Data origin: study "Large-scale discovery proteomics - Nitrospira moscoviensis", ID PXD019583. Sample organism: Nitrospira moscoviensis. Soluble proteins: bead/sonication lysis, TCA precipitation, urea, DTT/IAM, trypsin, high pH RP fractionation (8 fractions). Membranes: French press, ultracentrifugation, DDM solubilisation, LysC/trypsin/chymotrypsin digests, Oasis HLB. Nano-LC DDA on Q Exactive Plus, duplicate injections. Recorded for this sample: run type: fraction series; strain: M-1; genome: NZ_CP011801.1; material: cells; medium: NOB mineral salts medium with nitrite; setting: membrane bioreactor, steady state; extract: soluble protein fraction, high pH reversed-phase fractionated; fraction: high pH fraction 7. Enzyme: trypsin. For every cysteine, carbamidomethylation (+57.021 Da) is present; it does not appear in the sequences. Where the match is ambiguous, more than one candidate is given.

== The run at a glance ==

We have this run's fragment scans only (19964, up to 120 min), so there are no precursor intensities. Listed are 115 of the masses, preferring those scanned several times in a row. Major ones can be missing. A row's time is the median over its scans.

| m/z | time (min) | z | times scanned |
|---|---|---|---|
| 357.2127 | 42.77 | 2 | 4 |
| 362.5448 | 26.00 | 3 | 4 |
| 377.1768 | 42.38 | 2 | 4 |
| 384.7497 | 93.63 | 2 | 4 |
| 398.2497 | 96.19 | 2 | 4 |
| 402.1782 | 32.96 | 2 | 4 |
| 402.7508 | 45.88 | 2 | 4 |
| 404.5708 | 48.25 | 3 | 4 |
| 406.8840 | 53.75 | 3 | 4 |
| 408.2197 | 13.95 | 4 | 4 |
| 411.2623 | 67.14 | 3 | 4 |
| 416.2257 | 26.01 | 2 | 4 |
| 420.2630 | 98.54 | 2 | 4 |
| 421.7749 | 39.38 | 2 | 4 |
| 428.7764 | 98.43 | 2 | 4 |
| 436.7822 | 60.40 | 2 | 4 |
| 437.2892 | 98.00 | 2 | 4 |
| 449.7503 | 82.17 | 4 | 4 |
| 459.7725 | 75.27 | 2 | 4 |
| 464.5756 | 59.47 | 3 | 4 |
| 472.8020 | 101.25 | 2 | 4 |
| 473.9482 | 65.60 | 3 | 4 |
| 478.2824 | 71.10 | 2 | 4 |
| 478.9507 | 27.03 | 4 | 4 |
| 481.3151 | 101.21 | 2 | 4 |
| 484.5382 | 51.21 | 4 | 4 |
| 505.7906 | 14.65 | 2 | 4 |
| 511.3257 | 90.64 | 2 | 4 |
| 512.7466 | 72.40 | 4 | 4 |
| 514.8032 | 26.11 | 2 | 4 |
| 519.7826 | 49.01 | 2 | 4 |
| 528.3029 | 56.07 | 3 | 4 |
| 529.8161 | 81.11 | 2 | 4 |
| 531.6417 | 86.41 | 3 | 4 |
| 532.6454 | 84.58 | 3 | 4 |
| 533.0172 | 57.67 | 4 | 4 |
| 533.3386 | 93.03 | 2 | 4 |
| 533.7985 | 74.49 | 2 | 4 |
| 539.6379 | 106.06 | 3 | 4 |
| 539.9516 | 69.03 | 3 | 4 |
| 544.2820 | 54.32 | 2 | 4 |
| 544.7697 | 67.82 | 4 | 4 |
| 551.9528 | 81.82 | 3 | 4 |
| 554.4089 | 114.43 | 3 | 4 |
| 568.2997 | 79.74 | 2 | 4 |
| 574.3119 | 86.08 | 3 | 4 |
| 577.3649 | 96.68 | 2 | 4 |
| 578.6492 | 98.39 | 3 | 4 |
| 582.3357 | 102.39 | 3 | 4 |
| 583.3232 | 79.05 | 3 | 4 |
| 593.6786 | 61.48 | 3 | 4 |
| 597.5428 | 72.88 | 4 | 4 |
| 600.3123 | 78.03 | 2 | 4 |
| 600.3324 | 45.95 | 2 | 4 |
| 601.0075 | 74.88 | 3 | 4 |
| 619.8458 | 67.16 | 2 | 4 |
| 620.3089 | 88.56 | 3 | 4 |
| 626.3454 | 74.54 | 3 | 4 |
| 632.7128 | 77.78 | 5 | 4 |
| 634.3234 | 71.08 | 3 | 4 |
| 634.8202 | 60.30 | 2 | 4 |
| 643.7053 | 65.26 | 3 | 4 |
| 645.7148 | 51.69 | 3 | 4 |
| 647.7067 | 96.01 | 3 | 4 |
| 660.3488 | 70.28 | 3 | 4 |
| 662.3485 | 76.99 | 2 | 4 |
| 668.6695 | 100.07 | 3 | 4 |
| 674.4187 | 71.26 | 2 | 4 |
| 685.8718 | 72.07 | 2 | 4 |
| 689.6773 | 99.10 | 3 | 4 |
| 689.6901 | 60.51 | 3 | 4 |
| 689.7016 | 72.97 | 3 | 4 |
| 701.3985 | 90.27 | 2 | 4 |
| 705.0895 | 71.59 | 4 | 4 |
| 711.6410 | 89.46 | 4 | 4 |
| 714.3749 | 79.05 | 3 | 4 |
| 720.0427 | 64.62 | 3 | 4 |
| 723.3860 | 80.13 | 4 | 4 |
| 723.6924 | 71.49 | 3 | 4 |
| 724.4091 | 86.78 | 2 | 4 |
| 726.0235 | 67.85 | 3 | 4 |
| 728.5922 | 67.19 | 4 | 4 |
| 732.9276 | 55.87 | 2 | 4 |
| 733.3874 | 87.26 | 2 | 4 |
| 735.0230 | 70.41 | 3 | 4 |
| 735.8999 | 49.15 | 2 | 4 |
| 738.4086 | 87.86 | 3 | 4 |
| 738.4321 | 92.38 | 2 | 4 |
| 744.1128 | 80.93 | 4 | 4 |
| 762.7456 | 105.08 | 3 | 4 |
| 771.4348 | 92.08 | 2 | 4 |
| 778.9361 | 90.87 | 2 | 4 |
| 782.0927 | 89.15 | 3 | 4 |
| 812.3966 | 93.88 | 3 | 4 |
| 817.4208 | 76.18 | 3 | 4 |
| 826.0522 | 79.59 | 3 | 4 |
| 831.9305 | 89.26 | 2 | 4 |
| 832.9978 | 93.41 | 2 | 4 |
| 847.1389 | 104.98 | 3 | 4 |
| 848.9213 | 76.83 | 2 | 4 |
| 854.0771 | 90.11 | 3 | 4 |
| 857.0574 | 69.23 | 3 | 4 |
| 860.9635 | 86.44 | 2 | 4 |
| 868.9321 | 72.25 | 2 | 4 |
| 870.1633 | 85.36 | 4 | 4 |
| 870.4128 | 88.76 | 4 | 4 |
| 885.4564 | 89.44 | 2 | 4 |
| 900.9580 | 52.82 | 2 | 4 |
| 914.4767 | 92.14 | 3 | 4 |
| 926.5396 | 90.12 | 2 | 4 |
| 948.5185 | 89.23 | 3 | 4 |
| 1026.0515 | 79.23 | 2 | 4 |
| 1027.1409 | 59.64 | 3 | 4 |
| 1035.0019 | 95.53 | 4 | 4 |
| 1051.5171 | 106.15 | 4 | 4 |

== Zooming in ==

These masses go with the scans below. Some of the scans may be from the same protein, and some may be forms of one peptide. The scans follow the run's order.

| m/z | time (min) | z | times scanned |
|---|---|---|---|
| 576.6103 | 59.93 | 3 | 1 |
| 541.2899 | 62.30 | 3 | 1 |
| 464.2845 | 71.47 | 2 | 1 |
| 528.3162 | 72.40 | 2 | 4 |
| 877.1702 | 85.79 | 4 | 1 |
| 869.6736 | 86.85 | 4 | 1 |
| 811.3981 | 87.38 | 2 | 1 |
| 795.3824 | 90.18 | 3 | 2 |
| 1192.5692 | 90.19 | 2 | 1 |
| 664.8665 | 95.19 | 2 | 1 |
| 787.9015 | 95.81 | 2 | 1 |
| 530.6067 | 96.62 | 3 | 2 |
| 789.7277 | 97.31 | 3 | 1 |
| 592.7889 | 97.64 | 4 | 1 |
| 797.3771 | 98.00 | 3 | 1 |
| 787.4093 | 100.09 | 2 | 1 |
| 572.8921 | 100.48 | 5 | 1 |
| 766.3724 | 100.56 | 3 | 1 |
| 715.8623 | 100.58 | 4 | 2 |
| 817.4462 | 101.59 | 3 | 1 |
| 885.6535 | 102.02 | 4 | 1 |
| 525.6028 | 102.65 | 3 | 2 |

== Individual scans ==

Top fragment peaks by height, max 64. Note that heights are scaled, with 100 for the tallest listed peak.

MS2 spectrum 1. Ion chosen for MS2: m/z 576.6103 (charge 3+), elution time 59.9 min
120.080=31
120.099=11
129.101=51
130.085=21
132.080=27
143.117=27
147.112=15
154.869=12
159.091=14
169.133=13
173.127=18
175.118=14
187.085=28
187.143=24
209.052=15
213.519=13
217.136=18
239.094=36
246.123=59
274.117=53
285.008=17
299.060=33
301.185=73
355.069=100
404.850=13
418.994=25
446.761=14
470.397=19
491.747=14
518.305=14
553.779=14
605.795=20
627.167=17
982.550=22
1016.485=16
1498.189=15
Shortlist:
- SWLMPMHQTDSLPGK [90%]
Peak annotations: 129.101 y1-H2O; 130.085 y1-NH3; 147.112 y1; 159.091 W immonium; 246.123 a2; 274.117 b2; 301.185 y3; 491.747 y9(2+); 605.795 y11(2+)

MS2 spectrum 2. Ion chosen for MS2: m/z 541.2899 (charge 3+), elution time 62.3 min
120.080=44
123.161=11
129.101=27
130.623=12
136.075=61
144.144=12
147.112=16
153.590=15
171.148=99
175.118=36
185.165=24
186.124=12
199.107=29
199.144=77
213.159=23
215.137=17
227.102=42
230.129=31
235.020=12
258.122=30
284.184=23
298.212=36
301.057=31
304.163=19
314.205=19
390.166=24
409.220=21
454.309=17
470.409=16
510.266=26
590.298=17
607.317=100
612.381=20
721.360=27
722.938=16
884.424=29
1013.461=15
Shortlist:
- VVVITPEYNPTAYR [99%]
Peak annotations: 136.075 Y immonium; 171.148 a2; 175.118 y1; 185.165 int VI-CO; 199.107 int TP; 199.144 b2; 213.159 int VI; 215.137 int IT; 227.102 int PE; 298.212 b3; 304.163 y5(2+); 314.205 int VIT; 390.166 int PEY; 409.220 y3; 510.266 y4; 590.298 y5-NH3; 607.317 y5; 721.360 y6; 884.424 y7; 1013.461 y8

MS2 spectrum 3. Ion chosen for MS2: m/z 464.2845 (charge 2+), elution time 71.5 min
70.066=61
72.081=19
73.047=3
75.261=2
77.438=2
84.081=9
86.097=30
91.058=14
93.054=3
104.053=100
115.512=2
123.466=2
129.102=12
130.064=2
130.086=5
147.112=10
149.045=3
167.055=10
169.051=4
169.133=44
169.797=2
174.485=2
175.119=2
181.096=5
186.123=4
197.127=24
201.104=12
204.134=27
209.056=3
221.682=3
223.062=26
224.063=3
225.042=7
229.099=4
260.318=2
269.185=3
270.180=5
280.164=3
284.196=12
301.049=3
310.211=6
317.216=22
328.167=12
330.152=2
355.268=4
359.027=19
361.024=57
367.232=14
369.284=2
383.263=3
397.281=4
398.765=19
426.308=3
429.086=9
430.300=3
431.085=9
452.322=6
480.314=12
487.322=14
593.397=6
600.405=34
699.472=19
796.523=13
Shortlist:
- MPVLGILGK [99%]
Peak annotations: 70.066 P immonium; 72.081 V immonium; 84.081 K-NH3 immonium; 86.097 L/I immonium; 104.053 M immonium; 129.102 y1-H2O; 130.086 y1-NH3; 147.112 y1; 169.133 int PV-CO; 186.123 y2-H2O; 197.127 int PV; 201.104 a2; 204.134 y2; 229.099 b2; 270.180 int VLG; 284.196 int LGI; 310.211 int PVL; 317.216 y3; 328.167 b3; 367.232 int PVLG; 383.263 int VLGI; 397.281 int LGIL; 398.765 y8(2+); 430.300 y4; 480.314 int PVLGI; 487.322 y5; 593.397 int PVLGIL; 600.405 y6; 699.472 y7; 796.523 y8

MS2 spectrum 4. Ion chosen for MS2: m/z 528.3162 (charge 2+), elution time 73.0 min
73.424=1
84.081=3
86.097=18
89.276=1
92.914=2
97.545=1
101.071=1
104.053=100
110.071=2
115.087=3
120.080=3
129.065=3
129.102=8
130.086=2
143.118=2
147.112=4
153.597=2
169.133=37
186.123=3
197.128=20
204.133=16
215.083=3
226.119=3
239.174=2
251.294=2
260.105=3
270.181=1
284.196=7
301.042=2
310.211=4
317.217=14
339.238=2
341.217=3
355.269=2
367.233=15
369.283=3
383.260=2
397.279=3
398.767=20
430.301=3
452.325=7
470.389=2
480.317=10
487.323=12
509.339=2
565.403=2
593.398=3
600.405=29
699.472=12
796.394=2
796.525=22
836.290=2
Against scan 3, the neutral mass is about 128.06 Da heavier. The peaks in common include scan 3's y2, y3, y4, y5, y6, y7, y8 and y8(2+).
Shortlist:
- AGMPVLGILGK [99%]
Peak annotations: 84.081 K-NH3 immonium; 86.097 L/I immonium; 101.071 a2; 104.053 M immonium; 129.065 b2; 129.102 y1-H2O; 130.086 y1-NH3; 147.112 y1; 169.133 int PV-CO; 186.123 y2-H2O; 197.128 int PV; 204.133 y2; 260.105 b3; 270.181 int VLG; 284.196 int LGI; 310.211 int PVL; 317.217 y3; 341.217 int GILG; 367.233 int PVLG; 383.260 int VLGI; 397.279 int LGIL; 398.767 y8(2+); 430.301 y4; 480.317 int PVLGI; 487.323 y5; 593.398 int PVLGIL; 600.405 y6; 699.472 y7; 796.525 y8

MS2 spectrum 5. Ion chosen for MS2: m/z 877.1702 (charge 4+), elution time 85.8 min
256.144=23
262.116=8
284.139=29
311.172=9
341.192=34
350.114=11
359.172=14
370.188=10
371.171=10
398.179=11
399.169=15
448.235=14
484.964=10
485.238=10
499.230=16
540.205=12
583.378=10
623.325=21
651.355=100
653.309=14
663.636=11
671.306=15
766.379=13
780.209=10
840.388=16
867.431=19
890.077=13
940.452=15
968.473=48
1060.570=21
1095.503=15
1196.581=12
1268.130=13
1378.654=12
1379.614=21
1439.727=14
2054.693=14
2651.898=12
Shortlist:
- AGTWTATPWSGAGIAVHTGEDPFNITTDPNVHGK [60%]
Peak annotations: 256.144 int PW-CO; 262.116 int FN; 284.139 int PW; 311.172 int PNV; 341.192 y3; 359.172 int WTA; 371.171 int PWS; 398.179 b4-H2O; 448.235 y12(3+); 499.230 b5-H2O; 651.355 y6; 671.306 b7-H2O; 766.379 y7; 867.431 y8; 968.473 y9; 1439.727 y13

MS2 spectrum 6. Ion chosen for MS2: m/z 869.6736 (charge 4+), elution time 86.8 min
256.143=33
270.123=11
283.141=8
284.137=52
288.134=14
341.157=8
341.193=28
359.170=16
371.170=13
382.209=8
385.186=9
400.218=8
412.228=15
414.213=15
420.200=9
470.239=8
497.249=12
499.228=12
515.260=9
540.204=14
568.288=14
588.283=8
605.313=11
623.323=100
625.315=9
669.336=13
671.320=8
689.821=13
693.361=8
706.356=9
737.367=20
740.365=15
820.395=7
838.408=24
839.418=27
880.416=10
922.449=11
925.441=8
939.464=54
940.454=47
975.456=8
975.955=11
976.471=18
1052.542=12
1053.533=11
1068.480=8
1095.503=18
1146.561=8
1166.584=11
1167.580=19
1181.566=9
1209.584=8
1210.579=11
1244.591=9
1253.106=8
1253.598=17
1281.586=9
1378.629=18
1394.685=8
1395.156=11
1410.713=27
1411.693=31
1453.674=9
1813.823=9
Shortlist:
- AGVWTATPWSGAGLAVHTGEDPFNITTNPNAHGK selected as M+1 [45%]
- AGVWTATPWSGAGLAVHTGEDPFN[Deamidated]ITTNPNAHGK [40%]
Peak annotations, assuming the first: 256.143 int PW-CO; 270.123 int WT-H2O; 283.141 int PNA; 284.137 int PW; 288.134 int WT; 341.193 y3; 359.170 int WTA; 371.170 int PWS; 385.186 int TPW; 412.228 y4; 414.213 b4; 420.200 int PNAH; 470.239 y9(2+); 497.249 b5-H2O; 499.228 int PWSGA; 515.260 b5; 568.288 b6-H2O; 623.323 y6; 669.336 b7-H2O; 737.367 y7; 820.395 y8-H2O; 838.408 y8; 839.418 y8 isotope; 922.449 y9-NH3; 939.464 y9; 975.456 y18(2+); 975.955 y18(2+) isotope; 1052.542 y10; 1166.584 y11; 1167.580 y11 isotope; 1209.584 y24(2+); 1244.591 y25-NH3(2+); 1253.106 y25(2+); 1253.598 y25(2+) isotope; 1394.685 y27(2+); 1410.713 y13

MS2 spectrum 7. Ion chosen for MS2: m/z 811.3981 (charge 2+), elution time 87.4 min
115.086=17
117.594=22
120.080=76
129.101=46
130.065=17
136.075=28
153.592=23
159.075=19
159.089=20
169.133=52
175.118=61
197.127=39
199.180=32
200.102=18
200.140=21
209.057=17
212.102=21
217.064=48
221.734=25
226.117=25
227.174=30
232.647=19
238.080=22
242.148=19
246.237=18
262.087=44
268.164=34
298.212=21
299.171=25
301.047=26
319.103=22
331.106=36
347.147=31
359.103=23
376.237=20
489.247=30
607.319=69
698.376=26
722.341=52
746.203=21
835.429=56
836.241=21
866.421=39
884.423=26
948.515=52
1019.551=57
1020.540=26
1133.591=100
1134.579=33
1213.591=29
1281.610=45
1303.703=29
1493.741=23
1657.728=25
Shortlist:
- M[Oxidation]NGGINALLDTW[Dioxidation]IR [85%]
Peak annotations: 159.089 W immonium; 175.118 y1; 262.087 b2; 298.212 int ALL; 299.171 int INA; 319.103 b3; 359.103 b4-NH3; 489.247 y3-NH3; 607.319 y4; 722.341 y5; 835.429 y6; 948.515 y7; 1019.551 y8; 1133.591 y9; 1303.703 y11

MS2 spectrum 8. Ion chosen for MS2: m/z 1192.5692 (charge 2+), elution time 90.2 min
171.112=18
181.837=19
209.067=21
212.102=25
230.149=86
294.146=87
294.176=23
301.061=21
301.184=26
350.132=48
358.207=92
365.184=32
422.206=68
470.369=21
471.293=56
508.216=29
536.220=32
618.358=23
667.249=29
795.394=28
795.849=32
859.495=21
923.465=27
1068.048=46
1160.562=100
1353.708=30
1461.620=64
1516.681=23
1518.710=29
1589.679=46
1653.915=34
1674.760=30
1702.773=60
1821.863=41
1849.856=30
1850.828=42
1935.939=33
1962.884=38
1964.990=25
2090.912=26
Shortlist:
- ADYWMPLRPESDGALFLGAM[Oxidation]K [99%]
Peak annotations: 230.149 y2-CH4SO; 294.146 y2; 301.184 y3-CH4SO; 350.132 b3; 358.207 y4-CH4SO; 365.184 y3; 422.206 y4; 471.293 y5-CH4SO; 508.216 a4; 536.220 b4; 618.358 y6-CH4SO; 667.249 b5; 859.495 y9-CH4SO; 1160.562 precursor-CH4SO(2+); 1461.620 b12; 1589.679 b14; 1702.773 b15; 1849.856 b16

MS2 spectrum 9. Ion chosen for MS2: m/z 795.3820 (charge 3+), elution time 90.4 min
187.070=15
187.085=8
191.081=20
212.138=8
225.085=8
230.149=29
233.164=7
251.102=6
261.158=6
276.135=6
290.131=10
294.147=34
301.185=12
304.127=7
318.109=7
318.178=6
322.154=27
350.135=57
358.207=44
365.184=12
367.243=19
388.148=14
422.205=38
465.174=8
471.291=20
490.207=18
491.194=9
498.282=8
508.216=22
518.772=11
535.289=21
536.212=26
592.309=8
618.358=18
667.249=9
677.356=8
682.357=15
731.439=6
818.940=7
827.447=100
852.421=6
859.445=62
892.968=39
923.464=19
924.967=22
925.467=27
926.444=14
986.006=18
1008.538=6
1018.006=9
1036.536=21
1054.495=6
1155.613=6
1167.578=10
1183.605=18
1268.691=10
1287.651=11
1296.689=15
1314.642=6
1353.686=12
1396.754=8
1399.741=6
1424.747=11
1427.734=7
The same neutral mass as scan 8, at another charge and at about the same time. The peaks in common include scan 8's b3, b4, b5, y2, y3 and y4.
Shortlist:
- ADYWMPLRPESDGALFLGAM[Oxidation]K [90%]
Peak annotations: 187.070 b2; 230.149 y2-CH4SO; 276.135 y2-H2O; 294.147 y2; 301.185 y3-CH4SO; 318.178 int FLG; 350.135 b3; 358.207 y4-CH4SO; 365.184 y3; 367.243 int PLR; 422.205 y4; 465.174 int DYW; 471.291 y5-CH4SO; 498.282 int MPLR; 508.216 a4; 535.289 y5; 536.212 b4; 618.358 y6-CH4SO; 667.249 b5; 682.357 y6; 731.439 y7-CH4SO; 827.447 y16-CH4SO(2+); 859.445 y16(2+); 892.968 y17-CH4SO(2+); 924.967 y17(2+); 925.467 y17(2+) isotope; 986.006 y18-CH4SO(2+); 1018.006 y18(2+); 1287.651 y13-CH4SO

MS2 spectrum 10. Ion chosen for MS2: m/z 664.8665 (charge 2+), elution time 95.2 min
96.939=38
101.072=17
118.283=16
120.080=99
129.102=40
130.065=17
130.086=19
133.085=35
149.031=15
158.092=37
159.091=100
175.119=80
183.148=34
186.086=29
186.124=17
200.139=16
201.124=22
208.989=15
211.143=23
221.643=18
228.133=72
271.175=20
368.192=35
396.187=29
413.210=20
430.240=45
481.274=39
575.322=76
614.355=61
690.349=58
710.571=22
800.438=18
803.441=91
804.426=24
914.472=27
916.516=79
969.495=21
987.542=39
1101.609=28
Shortlist:
- GGINALLDTWIR [99%]
Peak annotations: 158.092 y1-NH3; 159.091 W immonium; 175.119 y1; 186.086 int NA; 200.139 a3; 228.133 b3; 271.175 y2-NH3; 396.187 b5-NH3; 413.210 b5; 575.322 y4; 690.349 y5; 803.441 y6; 916.516 y7; 987.542 y8; 1101.609 y9

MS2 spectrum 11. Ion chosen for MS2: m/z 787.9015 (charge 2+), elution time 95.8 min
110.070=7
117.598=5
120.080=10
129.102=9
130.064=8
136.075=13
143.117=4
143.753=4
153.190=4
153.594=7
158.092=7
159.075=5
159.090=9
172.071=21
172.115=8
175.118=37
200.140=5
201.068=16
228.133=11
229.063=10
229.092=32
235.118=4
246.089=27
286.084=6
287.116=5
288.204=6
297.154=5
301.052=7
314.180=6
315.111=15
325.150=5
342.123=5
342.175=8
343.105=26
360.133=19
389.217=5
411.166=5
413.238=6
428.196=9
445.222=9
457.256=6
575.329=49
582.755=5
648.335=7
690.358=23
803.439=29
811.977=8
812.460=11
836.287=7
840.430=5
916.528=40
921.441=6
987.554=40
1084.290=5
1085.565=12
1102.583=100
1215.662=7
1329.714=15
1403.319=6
Relative to scan 10, this peptide measures about 246.07 Da heavier. Recurring here: that scan's y1, y4, y5, y6, y7 and y8.
Shortlist:
- MNGGIN[Deamidated]ALLDTWIR [99%]
Peak annotations: 158.092 y1-NH3; 159.090 W immonium; 172.071 int NG; 175.118 y1; 228.133 int GGI; 229.063 b2-NH3; 229.092 int NGG; 246.089 b2; 286.084 b3-NH3; 288.204 y2; 342.123 b4-H2O; 342.175 int NGGI; 343.105 b4-NH3; 360.133 b4; 413.238 int IN[Deamidated]AL; 457.256 y3-NH3; 575.329 y4; 690.358 y5; 803.439 y6; 916.528 y7; 987.554 y8; 1085.565 y9-NH3; 1102.583 y9; 1215.662 y10; 1329.714 y12

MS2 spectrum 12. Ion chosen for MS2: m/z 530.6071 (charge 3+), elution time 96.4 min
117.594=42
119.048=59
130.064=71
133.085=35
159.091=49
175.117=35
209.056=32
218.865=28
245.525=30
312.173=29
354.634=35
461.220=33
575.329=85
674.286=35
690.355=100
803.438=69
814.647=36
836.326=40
Against scan 7, the neutral mass is about 31.98 Da lighter. Recurring here: scan 7's y1. Shifted by that mass: that scan's y4 to 575.329, y5 to 690.355, y6 to 803.438.
Shortlist:
- M[Oxidation]NGGINALLDTWIR [90%]
Peak annotations: 159.091 W immonium; 175.117 y1; 575.329 y4; 674.286 b7; 690.355 y5; 803.438 y6

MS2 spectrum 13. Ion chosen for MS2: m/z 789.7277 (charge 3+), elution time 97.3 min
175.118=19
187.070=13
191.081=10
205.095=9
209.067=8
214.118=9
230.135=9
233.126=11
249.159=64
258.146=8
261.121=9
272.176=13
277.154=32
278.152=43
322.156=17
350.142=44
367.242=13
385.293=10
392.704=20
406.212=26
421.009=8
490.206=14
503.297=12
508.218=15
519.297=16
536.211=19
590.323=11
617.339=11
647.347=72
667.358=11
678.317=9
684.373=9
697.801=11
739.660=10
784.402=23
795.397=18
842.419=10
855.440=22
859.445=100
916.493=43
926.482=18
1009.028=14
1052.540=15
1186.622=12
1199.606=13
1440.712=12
Shortlist:
- ADYWIPLRPESDGSLFLGAMK selected as M+1 [90%]
Peak annotations: 187.070 b2; 258.146 int GSL; 278.152 y2; 367.242 int PLR; 406.212 y4; 508.218 a4; 519.297 y5; 536.211 b4; 859.445 b7; 1009.028 y18(2+)

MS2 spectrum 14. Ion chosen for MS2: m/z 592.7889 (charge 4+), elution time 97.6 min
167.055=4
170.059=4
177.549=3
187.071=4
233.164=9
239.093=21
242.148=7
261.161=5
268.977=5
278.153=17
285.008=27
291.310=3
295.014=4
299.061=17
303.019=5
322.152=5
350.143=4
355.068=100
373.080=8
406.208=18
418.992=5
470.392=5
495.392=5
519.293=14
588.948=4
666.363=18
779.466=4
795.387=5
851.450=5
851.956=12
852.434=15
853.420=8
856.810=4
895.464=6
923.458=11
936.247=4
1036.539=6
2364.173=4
Against scan 9, this peptide measures about 16.00 Da lighter. The peaks in common include scan 9's b2. Shifted by that mass, divided by the ion's charge: that scan's y2 to 278.153, y4 to 406.208, y5 to 519.293, y6 to 666.363, y16(2+) to 851.450.
Shortlist:
- ADYWMPLRPESDGALFLGAMK [90%]
Peak annotations: 187.071 b2; 278.153 y2; 406.208 y4; 519.293 y5; 666.363 y6; 851.450 y16(2+)

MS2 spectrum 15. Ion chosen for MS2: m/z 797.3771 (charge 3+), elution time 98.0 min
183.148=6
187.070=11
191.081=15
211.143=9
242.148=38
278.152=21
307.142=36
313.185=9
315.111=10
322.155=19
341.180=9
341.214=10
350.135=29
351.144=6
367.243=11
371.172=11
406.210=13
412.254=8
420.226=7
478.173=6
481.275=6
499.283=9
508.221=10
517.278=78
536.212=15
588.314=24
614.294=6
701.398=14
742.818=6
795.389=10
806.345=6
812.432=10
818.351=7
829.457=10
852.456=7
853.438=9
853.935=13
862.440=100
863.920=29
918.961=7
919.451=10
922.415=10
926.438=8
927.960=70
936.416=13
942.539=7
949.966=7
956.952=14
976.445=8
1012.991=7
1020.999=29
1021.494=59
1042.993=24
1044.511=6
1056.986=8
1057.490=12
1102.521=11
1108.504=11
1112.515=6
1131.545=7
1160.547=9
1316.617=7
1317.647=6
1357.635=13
Compared with scan 14, this peptide measures about 21.98 Da heavier. Shared peaks include that scan's b2, y2 and y4. Moved by the same mass, divided by the ion's charge: that scan's y16(2+) to 862.440.
Shortlist:
- ADYWMPLRPESDGALFLGAMK plus a sodium ion in place of a proton (+21.982 Da), site not determined [90%]
Peak annotations: 183.148 int PL-CO; 187.070 b2; 211.143 int PL; 242.148 int GAL; 278.152 y2; 350.135 b3; 367.243 int PLR; 406.210 y4; 536.212 b4; 806.345 b14(2+); 853.438 y16-H2O(2+); 853.935 y16-NH3(2+); 862.440 y16(2+); 918.961 y17-H2O(2+); 919.451 y17-NH3(2+); 927.960 y17(2+); 936.416 b16(2+); 1020.999 y18(2+); 1021.494 y18(2+) isotope; 1044.511 y10; 1056.986 b19(2+); 1057.490 b19(2+) isotope; 1102.521 y19(2+); 1131.545 y11; 1357.635 y13

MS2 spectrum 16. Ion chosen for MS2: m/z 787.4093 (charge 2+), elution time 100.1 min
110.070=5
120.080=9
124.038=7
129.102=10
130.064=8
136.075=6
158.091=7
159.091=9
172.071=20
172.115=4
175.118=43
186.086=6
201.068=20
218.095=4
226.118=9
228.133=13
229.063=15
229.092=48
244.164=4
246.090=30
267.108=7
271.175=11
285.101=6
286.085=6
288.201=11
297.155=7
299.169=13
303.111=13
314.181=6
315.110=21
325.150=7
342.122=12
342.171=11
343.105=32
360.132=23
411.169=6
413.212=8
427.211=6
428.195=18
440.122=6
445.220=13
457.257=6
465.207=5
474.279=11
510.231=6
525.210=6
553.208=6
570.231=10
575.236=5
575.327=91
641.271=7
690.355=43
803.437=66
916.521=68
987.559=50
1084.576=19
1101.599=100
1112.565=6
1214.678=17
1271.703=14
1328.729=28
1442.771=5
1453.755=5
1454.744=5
Compared with scan 11, this peptide measures about 0.98 Da lighter. The peaks in common include that scan's b4, y1, y2, y4, y5, y6, y7 and y8. Shifted by that mass: scan 11's y9 to 1101.599, y10 to 1214.678, y12 to 1328.729.
Shortlist:
- MNGGINALLDTWIR [99%]
Peak annotations: 158.091 y1-NH3; 159.091 W immonium; 172.071 int NG; 175.118 y1; 186.086 int NA; 218.095 a2; 228.133 int IN; 229.063 b2-NH3; 229.092 int NGG; 246.090 b2; 271.175 y2-NH3; 285.101 b3-H2O; 286.085 b3-NH3; 288.201 y2; 299.169 int INA; 303.111 b3; 342.122 b4-H2O; 343.105 b4-NH3; 360.132 b4; 457.257 y3-NH3; 474.279 y3; 570.231 b6-NH3; 575.327 y4; 641.271 b7-NH3; 690.355 y5; 803.437 y6; 916.521 y7; 987.559 y8; 1084.576 y9-NH3; 1101.599 y9; 1214.678 y10; 1271.703 y11; 1328.729 y12; 1442.771 y13

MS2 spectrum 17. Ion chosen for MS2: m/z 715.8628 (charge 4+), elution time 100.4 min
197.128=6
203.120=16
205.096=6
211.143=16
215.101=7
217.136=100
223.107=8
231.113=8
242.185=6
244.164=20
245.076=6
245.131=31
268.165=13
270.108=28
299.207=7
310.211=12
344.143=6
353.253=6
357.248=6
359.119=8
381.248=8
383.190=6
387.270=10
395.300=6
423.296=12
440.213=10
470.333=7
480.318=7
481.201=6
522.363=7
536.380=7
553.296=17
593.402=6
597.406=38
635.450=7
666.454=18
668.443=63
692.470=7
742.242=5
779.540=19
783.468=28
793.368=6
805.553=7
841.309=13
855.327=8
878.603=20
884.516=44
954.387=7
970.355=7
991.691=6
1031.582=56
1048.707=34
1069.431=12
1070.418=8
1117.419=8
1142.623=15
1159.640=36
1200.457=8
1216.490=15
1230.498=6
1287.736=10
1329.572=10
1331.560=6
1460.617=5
Shortlist:
- IMVDENMHDIDFLKQFTDAPILVR [90%]
Peak annotations: 203.120 int MV-CO; 211.143 int PI; 215.101 int VD; 217.136 a2; 231.113 int MV; 242.185 int LK; 245.076 int DE; 245.131 b2; 299.207 y5(2+); 344.143 int VDE; 359.119 int DEN; 387.270 y3; 423.296 int PILV; 481.201 int HDID; 597.406 y5; 668.443 y6; 783.468 y7; 884.516 y8; 1031.582 y9; 1142.623 y10-NH3; 1159.640 y10; 1287.736 y11; 1460.617 b12

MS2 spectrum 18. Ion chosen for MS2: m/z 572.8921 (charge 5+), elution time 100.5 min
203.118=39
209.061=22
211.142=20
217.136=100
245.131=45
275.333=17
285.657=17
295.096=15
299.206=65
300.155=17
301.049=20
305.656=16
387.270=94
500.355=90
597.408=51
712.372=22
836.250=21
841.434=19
The same neutral mass as scan 17, in a different charge state and at about the same time. Shared peaks include that scan's b2, y3, y5 and y5(2+).
Shortlist:
- IMVDENMHDIDFLKQFTDAPILVR [60%]
Peak annotations: 211.142 int PI; 217.136 a2; 245.131 b2; 299.206 y5(2+); 387.270 y3; 500.355 y4; 597.408 y5

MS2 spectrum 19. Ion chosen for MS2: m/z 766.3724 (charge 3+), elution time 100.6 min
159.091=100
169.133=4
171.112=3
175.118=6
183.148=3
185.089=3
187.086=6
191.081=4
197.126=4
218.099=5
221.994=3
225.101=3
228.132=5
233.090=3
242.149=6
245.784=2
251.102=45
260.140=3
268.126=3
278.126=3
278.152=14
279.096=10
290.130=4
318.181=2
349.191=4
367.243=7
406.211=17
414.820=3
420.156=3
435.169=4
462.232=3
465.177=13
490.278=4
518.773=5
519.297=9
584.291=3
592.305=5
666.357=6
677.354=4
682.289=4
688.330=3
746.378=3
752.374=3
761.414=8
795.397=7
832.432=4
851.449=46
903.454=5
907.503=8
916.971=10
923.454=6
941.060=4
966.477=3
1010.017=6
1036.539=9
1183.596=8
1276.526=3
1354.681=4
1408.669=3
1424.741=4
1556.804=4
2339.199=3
Relative to scan 14, the neutral mass is about 71.03 Da lighter. The peaks in common include that scan's y2, y4, y5, y6 and y16(2+).
Shortlist:
- DYWMPLRPESDGALFLGAMK [99%]
Peak annotations: 159.091 W immonium; 171.112 int LG; 242.149 int GAL; 251.102 a2; 260.140 y2-H2O; 278.152 y2; 279.096 b2; 318.181 int FLG; 349.191 y3; 367.243 int PLR; 406.211 y4; 465.177 b3; 519.297 y5; 666.357 y6; 746.378 y14(2+); 851.449 y16(2+); 907.503 y9; 916.971 y17(2+); 1010.017 y18(2+)

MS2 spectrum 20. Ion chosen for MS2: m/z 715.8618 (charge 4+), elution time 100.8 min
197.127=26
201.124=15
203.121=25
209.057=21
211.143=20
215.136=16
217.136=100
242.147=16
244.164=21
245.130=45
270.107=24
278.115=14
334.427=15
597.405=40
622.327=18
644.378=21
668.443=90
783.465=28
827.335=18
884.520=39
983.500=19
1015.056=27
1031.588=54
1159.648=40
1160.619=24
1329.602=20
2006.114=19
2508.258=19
The same precursor as scan 17 and at about the same time. The peaks in common include scan 17's b2, y5, y6, y7, y8, y9 and y10.
Shortlist:
- IMVDENMHDIDFLKQFTDAPILVR [90%]
Peak annotations: 211.143 int PI; 217.136 a2; 245.130 b2; 597.405 y5; 644.378 y11(2+); 668.443 y6; 783.465 y7; 884.520 y8; 1031.588 y9; 1159.648 y10

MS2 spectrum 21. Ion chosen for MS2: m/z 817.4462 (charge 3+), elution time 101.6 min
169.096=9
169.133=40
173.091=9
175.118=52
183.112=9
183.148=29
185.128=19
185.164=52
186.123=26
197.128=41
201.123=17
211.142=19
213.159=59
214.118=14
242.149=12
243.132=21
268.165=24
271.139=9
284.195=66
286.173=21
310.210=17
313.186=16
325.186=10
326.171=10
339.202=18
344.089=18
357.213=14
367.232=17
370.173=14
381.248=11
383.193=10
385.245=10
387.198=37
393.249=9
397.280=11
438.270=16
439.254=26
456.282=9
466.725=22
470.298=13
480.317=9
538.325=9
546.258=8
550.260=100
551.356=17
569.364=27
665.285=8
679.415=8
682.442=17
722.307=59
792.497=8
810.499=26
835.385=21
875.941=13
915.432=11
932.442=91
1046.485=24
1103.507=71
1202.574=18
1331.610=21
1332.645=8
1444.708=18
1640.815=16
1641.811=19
Shortlist:
- VLALTALQPVIEVGNPLGDYPDR [99%]
Peak annotations: 169.133 int PV-CO; 173.091 int TA; 175.118 y1; 183.148 int PL-CO; 185.128 int LA; 185.164 a2; 197.128 int PV; 211.142 int PL; 213.159 b2; 242.149 int LQ; 243.132 int IE; 268.165 int PLG; 271.139 int VGN; 284.195 b3; 286.173 int ALT; 310.210 int PVI; 313.186 int ALQ; 325.186 int QPV; 339.202 int LQP; 357.213 int ALTA; 370.173 y3-NH3; 383.193 int PLGD; 387.198 y3; 397.280 b4; 438.270 int LQPV; 439.254 int PVIE; 466.725 y8(2+); 480.317 b5-H2O; 538.325 int PVIEV; 550.260 y4; 551.356 b6-H2O; 569.364 b6; 665.285 y5; 682.442 b7; 722.307 y6; 792.497 b8-H2O; 810.499 b8; 835.385 y7; 875.941 y16-H2O(2+); 932.442 y8; 1046.485 y9; 1103.507 y10; 1202.574 y11; 1331.610 y12; 1444.708 y13; 1640.815 y15; 1641.811 y15 isotope

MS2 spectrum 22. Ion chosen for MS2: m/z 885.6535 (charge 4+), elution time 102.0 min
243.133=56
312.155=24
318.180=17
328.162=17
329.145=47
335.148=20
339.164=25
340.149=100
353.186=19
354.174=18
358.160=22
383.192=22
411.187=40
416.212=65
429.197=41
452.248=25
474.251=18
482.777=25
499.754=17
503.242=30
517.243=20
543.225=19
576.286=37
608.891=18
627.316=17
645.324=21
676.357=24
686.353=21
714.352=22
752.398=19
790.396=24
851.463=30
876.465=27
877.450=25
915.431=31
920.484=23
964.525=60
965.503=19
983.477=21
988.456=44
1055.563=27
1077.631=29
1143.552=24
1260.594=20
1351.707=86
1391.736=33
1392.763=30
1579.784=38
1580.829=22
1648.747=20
Shortlist:
- EIDAMPVWQ[Deamidated]M[Oxidation]YLVHFQDYDLDTVHQICR [20%]
- EIDAMPVWQM[Oxidation]YLVHFQ[Deamidated]DYDLDTVHQICR [20%]
- EIDAMPVWQM[Oxidation]YLVHFQDYDLDTVHQICR selected as M+1 [15%]
Peak annotations, assuming the first: 243.133 b2; 335.148 y2; 340.149 b3-H2O; 358.160 b3; 411.187 b4-H2O; 429.197 b4; 576.286 y4

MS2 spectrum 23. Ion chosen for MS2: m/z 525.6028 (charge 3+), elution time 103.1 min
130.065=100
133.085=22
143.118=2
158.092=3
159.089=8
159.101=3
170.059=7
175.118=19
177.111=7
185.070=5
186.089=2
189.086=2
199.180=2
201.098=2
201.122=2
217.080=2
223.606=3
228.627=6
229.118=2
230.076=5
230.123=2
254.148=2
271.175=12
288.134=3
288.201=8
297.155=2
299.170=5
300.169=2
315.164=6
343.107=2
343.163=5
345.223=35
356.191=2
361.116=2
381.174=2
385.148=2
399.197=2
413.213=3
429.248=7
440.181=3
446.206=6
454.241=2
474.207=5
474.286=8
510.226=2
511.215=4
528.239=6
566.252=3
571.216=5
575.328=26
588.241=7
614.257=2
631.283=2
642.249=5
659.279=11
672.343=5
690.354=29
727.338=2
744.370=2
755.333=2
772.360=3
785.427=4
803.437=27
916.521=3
Same neutral mass as scan 11, in a different charge state, but 7 min later. A modification may sit on another residue here, which would move the fragments between the two sites. Recurring here: scan 11's y1, y2, y4, y5, y6 and y7.
Shortlist:
- MN[Deamidated]GGINALLDTWIR [95%]
Peak annotations: 158.092 y1-NH3; 159.089 W immonium; 175.118 y1; 189.086 int DT-CO; 201.122 int LD-CO; 217.080 int DT; 229.118 int LD; 230.076 int N[Deamidated]GG; 271.175 y2-NH3; 288.134 int TW; 288.201 y2; 299.170 int INA; 300.169 int WI; 343.107 b4-H2O; 356.191 int GINA; 361.116 b4; 571.216 b6-NH3; 575.328 y4; 588.241 b6; 631.283 a7; 642.249 b7-NH3; 659.279 b7; 672.343 y5-H2O; 690.354 y5; 744.370 a8; 755.333 b8-NH3; 772.360 b8; 785.427 y6-H2O; 803.437 y6; 916.521 y7

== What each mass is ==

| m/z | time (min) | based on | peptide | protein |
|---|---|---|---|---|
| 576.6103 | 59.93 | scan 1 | SWLMPMHQTDSLPGK | a variant or close relative of Putative Nitrite oxidoreductase, alpha subunit (A0A0K2GJY5) |
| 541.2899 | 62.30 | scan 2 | VVVITPEYNPTAYR | Putative Nitrite oxidoreductase, alpha subunit (A0A0K2GJY5) |
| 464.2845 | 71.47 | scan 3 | MPVLGILGK | Putative Nitrite oxidoreductase, alpha subunit (A0A0K2GJY5) |
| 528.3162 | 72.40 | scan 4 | AGMPVLGILGK | Putative Nitrite oxidoreductase, alpha subunit (A0A0K2GJY5) |
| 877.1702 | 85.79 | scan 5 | AGTWTATPWSGAGIAVHTGEDPFNITTDPNVHGK (uncertain) | a variant or close relative of Putative Nitrite oxidoreductase, alpha subunit (A0A0K2GJY5), if the peptide is right |
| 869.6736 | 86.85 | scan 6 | AGVWTATPWSGAGLAVHTGEDPFNITTNPNAHGK selected as M+1 (uncertain) | a variant or close relative of Putative Nitrite oxidoreductase, alpha subunit (A0A0K2GJY5) |
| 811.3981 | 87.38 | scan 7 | M[Oxidation]NGGINALLDTW[Dioxidation]IR | Putative Nitrite oxidoreductase, alpha subunit (A0A0K2GJY5) |
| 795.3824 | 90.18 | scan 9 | ADYWMPLRPESDGALFLGAM[Oxidation]K | Putative Nitrite oxidoreductase, alpha subunit (A0A0K2GJY5) |
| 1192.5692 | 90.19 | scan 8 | ADYWMPLRPESDGALFLGAM[Oxidation]K | Putative Nitrite oxidoreductase, alpha subunit (A0A0K2GJY5) |
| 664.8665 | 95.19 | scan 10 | GGINALLDTWIR | Putative Nitrite oxidoreductase, alpha subunit (A0A0K2GJY5) |
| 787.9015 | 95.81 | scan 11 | MNGGIN[Deamidated]ALLDTWIR | Putative Nitrite oxidoreductase, alpha subunit (A0A0K2GJY5) |
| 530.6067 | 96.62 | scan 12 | M[Oxidation]NGGINALLDTWIR | Putative Nitrite oxidoreductase, alpha subunit (A0A0K2GJY5) |
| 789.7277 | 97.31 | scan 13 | ADYWIPLRPESDGSLFLGAMK selected as M+1 | a variant or close relative of Putative Nitrite oxidoreductase, alpha subunit (A0A0K2GJY5) |
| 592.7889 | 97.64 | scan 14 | ADYWMPLRPESDGALFLGAMK | Putative Nitrite oxidoreductase, alpha subunit (A0A0K2GJY5) |
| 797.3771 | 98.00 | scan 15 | ADYWMPLRPESDGALFLGAMK and a sodium ion in place of a proton (+21.982 Da), position not fixed by the fragments | Putative Nitrite oxidoreductase, alpha subunit (A0A0K2GJY5) |
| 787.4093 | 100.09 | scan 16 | MNGGINALLDTWIR | Putative Nitrite oxidoreductase, alpha subunit (A0A0K2GJY5) |
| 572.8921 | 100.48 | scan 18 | IMVDENMHDIDFLKQFTDAPILVR (uncertain) | Putative Nitrite oxidoreductase, alpha subunit (A0A0K2GJY5), if the peptide is right |
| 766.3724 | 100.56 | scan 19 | DYWMPLRPESDGALFLGAMK | Putative Nitrite oxidoreductase, alpha subunit (A0A0K2GJY5) |
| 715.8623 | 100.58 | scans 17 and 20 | IMVDENMHDIDFLKQFTDAPILVR | Putative Nitrite oxidoreductase, alpha subunit (A0A0K2GJY5) |
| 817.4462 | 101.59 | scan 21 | VLALTALQPVIEVGNPLGDYPDR | Putative Nitrite oxidoreductase, alpha subunit (A0A0K2GJY5) |
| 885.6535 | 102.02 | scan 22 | EIDAMPVWQ[Deamidated]M[Oxidation]YLVHFQDYDLDTVHQICR (only a guess) | a variant or close relative of Putative Nitrite oxidoreductase, alpha subunit (A0A0K2GJY5), if the peptide is right |
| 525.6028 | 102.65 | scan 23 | MN[Deamidated]GGINALLDTWIR | Putative Nitrite oxidoreductase, alpha subunit (A0A0K2GJY5) |

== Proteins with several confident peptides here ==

- Scans 1, 2, 3, 4, 6, 7, 8, 9, 10, 11, 12, 13, 14, 15, 16, 17, 19, 20, 21 and 23: 12 peptides of Putative Nitrite oxidoreductase, alpha subunit (NITMOv2_4538, A0A0K2GJY5) or of its close relatives. Scans 5, 18 and 22 may belong here too.